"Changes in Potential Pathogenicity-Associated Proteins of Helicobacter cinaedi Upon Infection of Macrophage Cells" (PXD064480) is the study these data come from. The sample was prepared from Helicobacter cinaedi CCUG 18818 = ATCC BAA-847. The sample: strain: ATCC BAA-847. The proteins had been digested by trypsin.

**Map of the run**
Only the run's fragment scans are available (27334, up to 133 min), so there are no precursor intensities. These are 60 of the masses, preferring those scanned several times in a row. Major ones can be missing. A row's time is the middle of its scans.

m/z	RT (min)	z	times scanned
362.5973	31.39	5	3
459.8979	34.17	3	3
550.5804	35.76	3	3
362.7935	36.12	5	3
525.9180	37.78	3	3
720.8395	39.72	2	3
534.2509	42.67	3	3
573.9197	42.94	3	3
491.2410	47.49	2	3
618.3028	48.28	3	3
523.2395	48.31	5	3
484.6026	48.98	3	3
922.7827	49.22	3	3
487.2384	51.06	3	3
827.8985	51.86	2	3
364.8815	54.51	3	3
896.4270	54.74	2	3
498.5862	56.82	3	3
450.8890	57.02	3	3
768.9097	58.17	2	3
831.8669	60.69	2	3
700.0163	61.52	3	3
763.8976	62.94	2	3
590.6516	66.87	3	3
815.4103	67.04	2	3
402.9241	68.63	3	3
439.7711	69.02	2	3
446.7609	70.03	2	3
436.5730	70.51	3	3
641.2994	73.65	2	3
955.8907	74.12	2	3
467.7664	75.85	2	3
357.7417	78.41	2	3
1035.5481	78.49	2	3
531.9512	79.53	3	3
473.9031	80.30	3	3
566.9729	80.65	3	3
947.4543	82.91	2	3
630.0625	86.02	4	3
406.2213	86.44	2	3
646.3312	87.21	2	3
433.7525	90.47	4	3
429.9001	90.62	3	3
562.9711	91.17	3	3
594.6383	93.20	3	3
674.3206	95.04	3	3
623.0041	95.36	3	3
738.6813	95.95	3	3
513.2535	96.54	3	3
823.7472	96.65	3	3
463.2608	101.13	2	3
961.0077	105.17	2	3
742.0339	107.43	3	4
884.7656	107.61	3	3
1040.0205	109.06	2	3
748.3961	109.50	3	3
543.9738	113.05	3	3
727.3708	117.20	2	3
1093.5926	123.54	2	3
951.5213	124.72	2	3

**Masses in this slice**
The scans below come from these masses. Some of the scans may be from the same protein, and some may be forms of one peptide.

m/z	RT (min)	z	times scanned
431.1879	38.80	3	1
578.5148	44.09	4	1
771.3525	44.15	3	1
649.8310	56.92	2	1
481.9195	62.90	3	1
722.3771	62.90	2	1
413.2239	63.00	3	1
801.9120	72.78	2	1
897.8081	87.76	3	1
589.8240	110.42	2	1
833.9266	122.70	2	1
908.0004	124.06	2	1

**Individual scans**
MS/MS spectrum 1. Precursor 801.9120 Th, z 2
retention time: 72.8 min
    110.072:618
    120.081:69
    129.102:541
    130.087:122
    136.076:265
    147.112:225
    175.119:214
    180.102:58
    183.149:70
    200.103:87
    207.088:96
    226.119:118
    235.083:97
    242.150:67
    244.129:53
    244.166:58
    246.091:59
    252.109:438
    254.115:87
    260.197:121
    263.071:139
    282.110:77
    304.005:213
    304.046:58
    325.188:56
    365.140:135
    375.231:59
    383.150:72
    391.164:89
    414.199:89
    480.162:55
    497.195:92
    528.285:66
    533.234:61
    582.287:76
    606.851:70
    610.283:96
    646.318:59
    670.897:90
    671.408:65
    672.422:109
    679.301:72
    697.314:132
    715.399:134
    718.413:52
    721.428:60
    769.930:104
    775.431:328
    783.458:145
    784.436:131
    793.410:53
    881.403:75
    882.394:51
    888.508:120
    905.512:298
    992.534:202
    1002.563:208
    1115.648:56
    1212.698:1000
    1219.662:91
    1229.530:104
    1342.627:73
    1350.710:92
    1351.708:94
First choice: HNMNLSPSYGQLIK as its M+1 isotope
Estimated confidence: secure
Protein: ATPase FliI/YscN family (fliI, A0AAI8MLE3)
Fragment ions: 110.072 is imm(H), 129.102 is y1-H2O+, 252.109 is b2+, 905.512 is y8+, 136.076 is imm(Y), 147.112 is y1+, 992.534 is y9+, 365.140 is b3-H2O+, 697.314 is b6+, 130.087 is y1-NH3+, 260.197 is y2+, 1229.530 is b11+, 235.083 is b2-NH3+, 610.283 is b5+, 1351.708 is y12+ isotope, 497.195 is b4+, 1350.710 is y12+, 1219.662 is y11+, 582.287 is a5+, 881.403 is b8+, 1342.627 is b12+, 383.150 is b3+, 679.301 is b6-H2O+, 533.234 is int(PSYGQ), 721.428 is y6+, 646.318 is int(PSYGQL), 480.162 is b4-NH3+

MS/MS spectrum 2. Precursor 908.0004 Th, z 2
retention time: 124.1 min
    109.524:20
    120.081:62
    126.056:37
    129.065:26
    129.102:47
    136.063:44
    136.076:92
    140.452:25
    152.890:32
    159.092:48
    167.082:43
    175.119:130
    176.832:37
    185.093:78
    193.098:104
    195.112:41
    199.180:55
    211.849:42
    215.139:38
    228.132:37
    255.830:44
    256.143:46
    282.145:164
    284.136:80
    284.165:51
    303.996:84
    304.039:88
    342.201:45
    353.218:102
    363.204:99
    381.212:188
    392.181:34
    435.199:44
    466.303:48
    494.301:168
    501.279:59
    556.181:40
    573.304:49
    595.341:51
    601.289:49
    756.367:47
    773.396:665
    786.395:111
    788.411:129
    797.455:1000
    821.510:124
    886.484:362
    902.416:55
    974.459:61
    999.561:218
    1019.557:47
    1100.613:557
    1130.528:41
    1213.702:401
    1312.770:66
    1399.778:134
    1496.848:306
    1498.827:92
First choice: GYPPSVLTLLPQLMER as its M+1 isotope
Estimated confidence: secure
Protein: ATPase FliI/YscN family (fliI, A0AAI8MLE3)
Fragment ions: 797.455 is y14++, 773.396 is y6+, 1100.613 is y9+, 1213.702 is y10+, 886.484 is y7+, 1496.848 is y13+, 999.561 is y8+, 381.212 is int(PPSV), 282.145 is int(PPS), 1399.778 is y12+, 175.119 is y1+, 193.098 is a2+, 136.076 is imm(Y), 185.093 is int(PS), 1312.770 is y11+, 595.341 is int(PPSVLT), 573.304 is a6+, 601.289 is b6+, 756.367 is y6-NH3+, 435.199 is y3+, 167.082 is int(PS-H2O), 195.112 is int(PP), 215.139 is int(LT)

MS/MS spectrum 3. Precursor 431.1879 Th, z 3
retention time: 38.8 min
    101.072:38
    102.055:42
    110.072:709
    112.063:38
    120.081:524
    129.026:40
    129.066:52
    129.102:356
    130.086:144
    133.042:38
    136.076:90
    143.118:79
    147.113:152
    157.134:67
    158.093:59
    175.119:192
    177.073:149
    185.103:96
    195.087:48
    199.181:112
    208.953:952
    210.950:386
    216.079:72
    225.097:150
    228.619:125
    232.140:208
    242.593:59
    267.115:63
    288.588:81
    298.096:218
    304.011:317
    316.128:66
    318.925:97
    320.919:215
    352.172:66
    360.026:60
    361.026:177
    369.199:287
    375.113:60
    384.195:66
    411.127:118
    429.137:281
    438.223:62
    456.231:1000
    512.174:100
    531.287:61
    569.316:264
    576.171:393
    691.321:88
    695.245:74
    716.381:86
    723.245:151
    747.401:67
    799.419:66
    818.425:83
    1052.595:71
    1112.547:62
First choice: HC[+57.0215]MM[+15.9949]FLSHGR
Estimated confidence: secure
Protein: Glutamate 5-kinase (proB, A0AAI8MJA7)
Fragment ions: 456.231 is y4+, 110.072 is imm(H), 120.081 is imm(F), 576.171 is b4+, 369.199 is y3+, 429.137 is b3+, 569.316 is y5+, 298.096 is b2+, 232.140 is y2+, 175.119 is y1+, 723.245 is b5+, 225.097 is int(SH), 228.619 is y4++, 411.127 is b3-H2O+, 512.174 is b4-CH4SO+, 185.103 is y3++, 716.381 is y6+, 288.588 is b4++, 695.245 is a5+, 352.172 is y3-NH3+, 799.419 is y7-CH4SO+, 438.223 is y4-H2O+, 158.093 is y1-NH3+, 195.087 is int(HG), 133.042 is imm(C(cam))

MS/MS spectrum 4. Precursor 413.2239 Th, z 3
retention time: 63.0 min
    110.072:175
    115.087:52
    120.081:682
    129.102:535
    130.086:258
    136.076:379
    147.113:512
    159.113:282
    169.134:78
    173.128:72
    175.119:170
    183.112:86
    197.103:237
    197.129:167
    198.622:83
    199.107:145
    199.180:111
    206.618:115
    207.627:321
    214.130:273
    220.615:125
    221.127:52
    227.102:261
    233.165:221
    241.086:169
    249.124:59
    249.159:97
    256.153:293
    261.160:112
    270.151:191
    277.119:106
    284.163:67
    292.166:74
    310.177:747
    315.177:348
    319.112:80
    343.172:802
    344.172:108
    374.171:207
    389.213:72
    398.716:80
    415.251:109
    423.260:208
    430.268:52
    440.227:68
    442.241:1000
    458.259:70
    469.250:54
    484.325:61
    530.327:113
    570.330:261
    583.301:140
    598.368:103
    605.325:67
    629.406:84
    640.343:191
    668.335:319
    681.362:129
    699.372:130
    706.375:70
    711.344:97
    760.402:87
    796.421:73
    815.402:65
First choice: GREVPEFIYK
Estimated confidence: secure
Protein: ATPase FliI/YscN family (fliI, A0AAI8MLE3)
Fragment ions: 442.241 is b4+, 343.172 is b3+, 310.177 is y2+, 120.081 is imm(F), 129.102 is y1-H2O+, 147.113 is y1+, 136.076 is imm(Y), 315.177 is a3+, 668.335 is b6+, 214.130 is b2+, 227.102 is int(PE), 570.330 is y4+, 130.086 is y1-NH3+, 197.103 is b2-NH3+, 233.165 is int(FI-CO), 423.260 is y3+, 374.171 is int(PEF), 270.151 is b5++, 640.343 is a6+, 197.129 is int(VP), 199.107 is int(PE-CO), 699.372 is y5+, 681.362 is y5-H2O+, 261.160 is int(FI), 277.119 is int(EF), 398.716 is y6++, 169.134 is int(VP-CO), 292.166 is y2-H2O+, 796.421 is y6+, 815.402 is b7+, 249.124 is int(EF-CO)

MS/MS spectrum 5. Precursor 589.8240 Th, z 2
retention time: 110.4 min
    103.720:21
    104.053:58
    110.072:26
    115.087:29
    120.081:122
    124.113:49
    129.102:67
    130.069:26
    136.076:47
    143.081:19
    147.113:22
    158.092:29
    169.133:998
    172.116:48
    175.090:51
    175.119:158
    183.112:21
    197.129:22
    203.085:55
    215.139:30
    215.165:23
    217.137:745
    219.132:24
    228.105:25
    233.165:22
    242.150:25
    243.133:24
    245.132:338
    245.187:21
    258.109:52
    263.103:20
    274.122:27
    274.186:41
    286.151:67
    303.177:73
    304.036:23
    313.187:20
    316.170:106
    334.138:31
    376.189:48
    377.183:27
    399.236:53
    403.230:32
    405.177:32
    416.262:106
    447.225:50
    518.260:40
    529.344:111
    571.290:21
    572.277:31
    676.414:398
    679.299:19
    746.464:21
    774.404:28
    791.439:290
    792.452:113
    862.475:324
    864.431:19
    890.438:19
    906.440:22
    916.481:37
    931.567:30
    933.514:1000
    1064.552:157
First choice: LMAADFLLQR as its M+1 isotope
Estimated confidence: secure
Protein: Glutamate 5-kinase (proB, A0AAI8MJA7)
Fragment ions: 933.514 is y8+, 217.137 is a2+, 676.414 is y5+, 245.132 is b2+, 862.475 is y7+, 791.439 is y6+, 175.119 is y1+, 1064.552 is y9+, 120.081 is imm(F), 529.344 is y4+, 316.170 is b3+, 416.262 is y3+, 303.177 is y2+, 286.151 is y2-NH3+, 104.053 is imm(M), 203.085 is int(MA), 399.236 is y3-NH3+, 258.109 is int(AAD), 175.090 is int(MA-CO), 447.225 is int(ADFL), 376.189 is int(DFL), 916.481 is y8-NH3+, 405.177 is int(AADF), 334.138 is int(ADF), 158.092 is y1-NH3+, 115.087 is int(AA-CO), 274.122 is int(MAA), 242.150 is int(LQ), 263.103 is int(DF), 143.081 is int(AA)

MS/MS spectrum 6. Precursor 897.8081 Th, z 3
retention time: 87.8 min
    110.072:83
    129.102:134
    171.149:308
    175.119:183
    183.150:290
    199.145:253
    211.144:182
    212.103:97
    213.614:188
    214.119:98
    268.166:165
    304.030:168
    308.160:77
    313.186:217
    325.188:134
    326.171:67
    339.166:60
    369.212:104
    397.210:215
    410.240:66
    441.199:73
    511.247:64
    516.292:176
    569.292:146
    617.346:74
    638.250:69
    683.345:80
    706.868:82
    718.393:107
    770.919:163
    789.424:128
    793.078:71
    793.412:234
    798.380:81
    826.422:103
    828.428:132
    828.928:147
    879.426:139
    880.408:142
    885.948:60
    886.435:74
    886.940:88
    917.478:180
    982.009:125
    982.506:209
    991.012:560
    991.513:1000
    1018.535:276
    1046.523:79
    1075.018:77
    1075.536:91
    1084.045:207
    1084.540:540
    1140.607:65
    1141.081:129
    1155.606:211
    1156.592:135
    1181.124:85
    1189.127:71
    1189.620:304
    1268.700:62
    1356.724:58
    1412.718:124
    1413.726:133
First choice: VVNPLGEPIDDKGSLHTQATTPLMR as its M+2 isotope
Estimated confidence: secure
Protein: ATPase FliI/YscN family (fliI, A0AAI8MLE3)
Fragment ions: 991.513 is y18++ isotope, 991.012 is y18++, 1084.540 is y20++ isotope, 171.149 is a2+, 1189.620 is y22++ isotope, 183.150 is int(PL-CO), 1018.535 is y9+, 199.145 is b2+, 793.412 is y22+++ isotope, 313.186 is b3+, 397.210 is int(PLGE), 1155.606 is y10+, 982.506 is y18-NH3++, 1084.045 is y20++, 175.119 is y1+, 211.144 is int(PL), 917.478 is y8+, 516.292 is y4+, 268.166 is int(PLG), 770.919 is y14++, 828.928 is y15++ isotope, 569.292 is y10-H2O++, 325.188 is int(NPL), 1413.726 is y13+ isotope, 828.428 is y15++, 789.424 is y7+, 982.009 is y18-H2O++, 1412.718 is y13+, 718.393 is y6+, 214.119 is int(VN), 212.103 is int(NP), 1075.536 is y20-NH3++, 110.072 is imm(H), 706.868 is y13++, 1046.523 is y19-H2O++, 1075.018 is y20-H2O++, 617.346 is y5+, 441.199 is int(PIDD), 1189.127 is y22++, 793.078 is y22+++, 326.171 is int(PID), 410.240 is b4+, 1140.607 is y21++, 1268.700 is y11+, 885.948 is y16++

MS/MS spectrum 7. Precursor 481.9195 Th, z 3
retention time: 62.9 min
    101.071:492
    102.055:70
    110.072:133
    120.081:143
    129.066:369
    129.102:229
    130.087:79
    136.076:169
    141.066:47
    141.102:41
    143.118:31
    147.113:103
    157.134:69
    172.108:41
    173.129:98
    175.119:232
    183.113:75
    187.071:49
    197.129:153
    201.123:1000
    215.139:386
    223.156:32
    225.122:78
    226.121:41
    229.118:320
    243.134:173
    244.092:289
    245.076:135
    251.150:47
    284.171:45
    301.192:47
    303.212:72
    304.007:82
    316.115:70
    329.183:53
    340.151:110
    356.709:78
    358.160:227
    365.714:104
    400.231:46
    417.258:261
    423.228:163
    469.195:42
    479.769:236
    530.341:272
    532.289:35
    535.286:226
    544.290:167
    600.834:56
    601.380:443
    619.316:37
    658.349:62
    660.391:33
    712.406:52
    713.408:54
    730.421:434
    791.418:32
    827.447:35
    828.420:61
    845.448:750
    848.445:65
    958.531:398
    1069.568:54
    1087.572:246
First choice: GADIELDEAINKR
Estimated confidence: secure
Protein: ATPase FliI/YscN family (fliI, A0AAI8MLE3)
Fragment ions: 201.123 is int(DI-CO), 845.448 is y7+, 101.071 is a2+, 601.380 is y5+, 730.421 is y6+, 958.531 is y8+, 215.139 is int(IE-CO), 129.066 is b2+, 229.118 is int(DI), 244.092 is b3+, 530.341 is y4+, 417.258 is y3+, 1087.572 is y9+, 479.769 is y8++, 175.119 is y1+, 358.160 is int(DIE), 535.286 is y9-H2O++, 243.134 is int(IE), 544.290 is y9++, 423.228 is y7++, 245.076 is int(DE), 340.151 is int(DIE-H2O), 365.714 is y6++, 225.122 is int(IE-H2O), 356.709 is y6-H2O++, 303.212 is y2+, 102.055 is imm(E), 316.115 is int(DEA), 658.349 is y11++, 828.420 is y7-NH3+, 600.834 is y10++, 1069.568 is y9-H2O+, 712.406 is y6-H2O+, 187.071 is int(AD), 301.192 is y5++, 400.231 is y3-NH3+

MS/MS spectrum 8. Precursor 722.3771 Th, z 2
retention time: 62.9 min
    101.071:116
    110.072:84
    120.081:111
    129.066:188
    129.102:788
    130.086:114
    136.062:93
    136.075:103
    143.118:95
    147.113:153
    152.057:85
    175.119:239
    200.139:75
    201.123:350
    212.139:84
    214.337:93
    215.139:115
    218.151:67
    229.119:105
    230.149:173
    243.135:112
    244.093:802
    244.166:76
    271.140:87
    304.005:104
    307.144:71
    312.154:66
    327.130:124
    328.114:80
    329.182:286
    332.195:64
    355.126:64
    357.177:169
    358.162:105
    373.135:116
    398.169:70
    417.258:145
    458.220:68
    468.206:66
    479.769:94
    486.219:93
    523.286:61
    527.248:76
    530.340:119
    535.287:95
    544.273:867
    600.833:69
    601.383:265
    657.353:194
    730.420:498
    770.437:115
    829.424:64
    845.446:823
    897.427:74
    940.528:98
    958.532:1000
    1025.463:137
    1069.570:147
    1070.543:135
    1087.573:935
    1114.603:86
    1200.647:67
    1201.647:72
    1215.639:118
The same neutral mass as scan 7, at another charge and at about the same time. Recurring here: that scan's y4+, y5+, y6+, y7+, y8+, y8++, y9+ and y10++.
First choice: GADIELDEAINKR
Estimated confidence: secure
Protein: ATPase FliI/YscN family (fliI, A0AAI8MLE3)
Fragment ions: 958.532 is y8+, 1087.573 is y9+, 845.446 is y7+, 244.093 is b3+, 730.420 is y6+, 201.123 is int(DI-CO), 329.182 is a4+, 601.383 is y5+, 175.119 is y1+, 129.066 is b2+, 357.177 is b4+, 1069.570 is y9-H2O+, 417.258 is y3+, 1070.543 is y9-NH3+, 530.340 is y4+, 101.071 is a2+, 215.139 is int(IE-CO), 243.135 is int(IE), 229.119 is int(DI), 358.162 is int(DIE), 940.528 is y8-H2O+, 535.287 is y9-H2O++, 479.769 is y8++, 486.219 is b5+, 1201.647 is y10+ isotope, 600.833 is y10++, 1200.647 is y10+, 468.206 is b5-H2O+

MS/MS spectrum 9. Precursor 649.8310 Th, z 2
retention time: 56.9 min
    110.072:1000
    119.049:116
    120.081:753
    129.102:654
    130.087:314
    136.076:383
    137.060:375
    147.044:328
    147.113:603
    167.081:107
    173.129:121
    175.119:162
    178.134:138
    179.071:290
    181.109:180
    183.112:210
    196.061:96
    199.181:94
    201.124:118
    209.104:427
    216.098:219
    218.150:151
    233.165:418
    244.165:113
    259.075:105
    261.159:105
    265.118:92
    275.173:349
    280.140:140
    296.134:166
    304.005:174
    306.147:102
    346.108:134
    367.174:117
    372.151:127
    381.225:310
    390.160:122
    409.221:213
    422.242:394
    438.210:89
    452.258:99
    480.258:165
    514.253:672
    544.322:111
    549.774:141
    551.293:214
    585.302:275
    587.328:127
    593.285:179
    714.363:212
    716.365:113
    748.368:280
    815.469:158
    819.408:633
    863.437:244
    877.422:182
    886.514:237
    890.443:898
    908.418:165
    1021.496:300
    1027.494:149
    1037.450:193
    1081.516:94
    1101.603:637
First choice: LSAHAAYYFGAK
Estimated confidence: secure
Protein: Glutamate 5-kinase (proB, A0AAI8MJA7)
Fragment ions: 110.072 is imm(H), 890.443 is y8+, 120.081 is imm(F), 514.253 is y9++, 129.102 is y1-H2O+, 819.408 is y7+, 147.113 is y1+, 209.104 is int(AH), 422.242 is y4+, 136.076 is imm(Y), 275.173 is y3+, 130.087 is y1-NH3+, 381.225 is a4+, 748.368 is y6+, 585.302 is y5+, 551.293 is b6+, 409.221 is b4+, 714.363 is b7+, 183.112 is b2-H2O+, 877.422 is b8+, 181.109 is int(AH-CO), 593.285 is y11++, 296.134 is int(SAH), 480.258 is b5+, 218.150 is y2+, 1027.494 is y9+, 549.774 is y10++, 280.140 is int(AHA), 173.129 is a2+, 201.124 is b2+, 367.174 is int(SAHA), 244.165 is a3+, 306.147 is int(AAY), 1081.516 is b10+

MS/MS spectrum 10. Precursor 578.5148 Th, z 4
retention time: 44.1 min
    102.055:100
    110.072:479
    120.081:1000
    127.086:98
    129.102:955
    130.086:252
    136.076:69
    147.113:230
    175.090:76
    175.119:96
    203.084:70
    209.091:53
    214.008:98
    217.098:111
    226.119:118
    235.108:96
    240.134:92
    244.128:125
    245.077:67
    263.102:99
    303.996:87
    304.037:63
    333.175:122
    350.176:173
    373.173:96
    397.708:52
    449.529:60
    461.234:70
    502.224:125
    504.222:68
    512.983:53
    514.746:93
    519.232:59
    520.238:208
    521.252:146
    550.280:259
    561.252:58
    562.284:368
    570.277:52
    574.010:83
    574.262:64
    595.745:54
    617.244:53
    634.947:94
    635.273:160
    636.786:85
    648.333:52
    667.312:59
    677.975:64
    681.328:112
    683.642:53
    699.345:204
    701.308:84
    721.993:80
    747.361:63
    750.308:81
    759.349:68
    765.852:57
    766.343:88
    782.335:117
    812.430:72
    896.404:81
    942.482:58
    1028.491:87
First choice: FDKEFDKEDESEIHTQGEK
Estimated confidence: secure
Protein: ATPase FliI/YscN family (fliI, A0AAI8MLE3)
Fragment ions: 120.081 is imm(F), 129.102 is y1-H2O+, 110.072 is imm(H), 562.284 is y5+, 130.086 is y1-NH3+, 147.113 is y1+, 520.238 is b4+, 699.345 is y6+, 350.176 is y6++, 502.224 is b4-H2O+, 244.128 is int(DK), 333.175 is y3+, 782.335 is b6+, 681.328 is y6-H2O+, 102.055 is imm(E), 263.102 is b2+, 235.108 is a2+, 373.173 is int(DKE), 514.746 is y9++, 1028.491 is y9+, 636.786 is y11++, 701.308 is y12++, 574.010 is parent-H2O++++, 896.404 is y15++, 750.308 is b12++, 721.993 is y18+++, 812.430 is y7+, 461.234 is y4+, 245.077 is int(ED), 574.262 is parent-NH3++++, 667.312 is b5+, 683.642 is y17+++, 397.708 is y7-H2O++, 570.277 is y10-H2O++

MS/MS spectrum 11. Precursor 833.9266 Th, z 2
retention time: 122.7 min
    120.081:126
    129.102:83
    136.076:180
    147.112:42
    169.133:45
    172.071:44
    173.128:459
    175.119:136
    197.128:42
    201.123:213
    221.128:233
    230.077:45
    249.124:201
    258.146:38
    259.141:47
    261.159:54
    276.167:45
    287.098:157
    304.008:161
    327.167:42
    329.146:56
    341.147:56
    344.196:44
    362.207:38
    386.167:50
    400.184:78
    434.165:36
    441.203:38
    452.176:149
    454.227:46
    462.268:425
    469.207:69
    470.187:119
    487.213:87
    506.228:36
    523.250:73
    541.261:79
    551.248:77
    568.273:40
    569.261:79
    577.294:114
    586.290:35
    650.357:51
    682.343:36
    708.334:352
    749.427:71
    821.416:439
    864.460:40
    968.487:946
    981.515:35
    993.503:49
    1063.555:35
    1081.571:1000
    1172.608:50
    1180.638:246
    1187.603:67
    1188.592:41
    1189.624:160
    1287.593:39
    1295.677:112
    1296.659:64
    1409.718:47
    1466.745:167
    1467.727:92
First choice: SLGNDVLFIMDSVTR
Estimated confidence: secure
Protein: ATPase FliI/YscN family (fliI, A0AAI8MLE3)
Fragment ions: 1081.571 is y9+, 968.487 is y8+, 173.128 is a2+, 821.416 is y7+, 462.268 is y4+, 708.334 is y6+, 1180.638 is y10+, 201.123 is b2+, 1466.745 is y13+, 287.098 is int(GND), 175.119 is y1+, 120.081 is imm(F), 470.187 is b5-NH3+, 577.294 is y5+, 1295.677 is y11+, 487.213 is b5+, 569.261 is b6-NH3+, 400.184 is int(LGND), 469.207 is b5-H2O+, 329.146 is int(NDV), 261.159 is int(LF), 386.167 is int(GNDV), 259.141 is y2-NH3+, 1409.718 is y12+, 276.167 is y2+, 230.077 is int(ND), 172.071 is int(GN), 568.273 is b6-H2O+, 258.146 is b3+, 682.343 is b7-NH3+, 586.290 is b6+, 1063.555 is y9-H2O+

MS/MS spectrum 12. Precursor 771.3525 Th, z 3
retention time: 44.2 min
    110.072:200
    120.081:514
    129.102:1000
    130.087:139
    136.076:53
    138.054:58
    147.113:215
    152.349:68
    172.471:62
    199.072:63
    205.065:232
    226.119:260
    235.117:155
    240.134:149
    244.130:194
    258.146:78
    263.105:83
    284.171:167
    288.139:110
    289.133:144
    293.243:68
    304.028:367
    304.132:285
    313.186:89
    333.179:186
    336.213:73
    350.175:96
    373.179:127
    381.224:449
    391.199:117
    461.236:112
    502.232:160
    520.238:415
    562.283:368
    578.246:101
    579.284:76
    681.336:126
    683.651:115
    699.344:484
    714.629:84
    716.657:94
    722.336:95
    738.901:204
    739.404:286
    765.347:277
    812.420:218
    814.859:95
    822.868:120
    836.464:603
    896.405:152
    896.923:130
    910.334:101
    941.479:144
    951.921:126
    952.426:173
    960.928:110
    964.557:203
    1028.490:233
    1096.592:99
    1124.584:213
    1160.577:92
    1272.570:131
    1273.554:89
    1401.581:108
First choice: FDKEFDKEDESEIHTQGEK as its M+1 isotope
Estimated confidence: secure
Protein: ATPase FliI/YscN family (fliI, A0AAI8MLE3)
Fragment ions: 129.102 is y1-H2O+, 120.081 is imm(F), 699.344 is y6+, 520.238 is b4+, 562.283 is y5+, 765.347 is y13++, 1028.490 is y9+, 812.420 is y7+, 147.113 is y1+, 110.072 is imm(H), 244.130 is int(DK), 333.179 is y3+, 952.426 is y16-NH3++, 502.232 is b4-H2O+, 896.405 is y15++, 941.479 is y8+, 130.087 is y1-NH3+, 1272.570 is y11+, 681.336 is y6-H2O+, 951.921 is y16-H2O++, 822.868 is y14++, 391.199 is b3+, 683.651 is y17+++, 461.236 is y4+, 960.928 is y16++, 350.175 is y6++, 263.105 is b2+, 258.146 is y2-H2O+, 579.284 is y10++

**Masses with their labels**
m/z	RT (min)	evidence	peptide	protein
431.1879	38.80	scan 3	HC[+57.0215]MM[+15.9949]FLSHGR	proB
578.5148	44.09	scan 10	FDKEFDKEDESEIHTQGEK	fliI
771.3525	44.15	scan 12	FDKEFDKEDESEIHTQGEK as its M+1 isotope	fliI
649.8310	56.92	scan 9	LSAHAAYYFGAK	proB
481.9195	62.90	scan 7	GADIELDEAINKR	fliI
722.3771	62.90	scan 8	GADIELDEAINKR	fliI
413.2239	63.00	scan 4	GREVPEFIYK	fliI
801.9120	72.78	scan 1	HNMNLSPSYGQLIK as its M+1 isotope	fliI
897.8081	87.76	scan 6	VVNPLGEPIDDKGSLHTQATTPLMR as its M+2 isotope	fliI
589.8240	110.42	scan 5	LMAADFLLQR as its M+1 isotope	proB
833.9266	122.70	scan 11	SLGNDVLFIMDSVTR	fliI
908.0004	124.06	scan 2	GYPPSVLTLLPQLMER as its M+1 isotope	fliI

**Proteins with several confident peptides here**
- Scans 1, 2, 4, 6, 7, 8, 10, 11 and 12: 7 peptides of ATPase FliI/YscN family (fliI, A0AAI8MLE3). These scans cover residues 12-25, 70-88, 139-163, 232-241, 280-294, 314-329 and 430-442 of its 472 residues.
- Scans 3, 5 and 9: 3 peptides of Glutamate 5-kinase (proB, A0AAI8MJA7). These scans cover residues 147-158 and 213-232 of its 273 residues.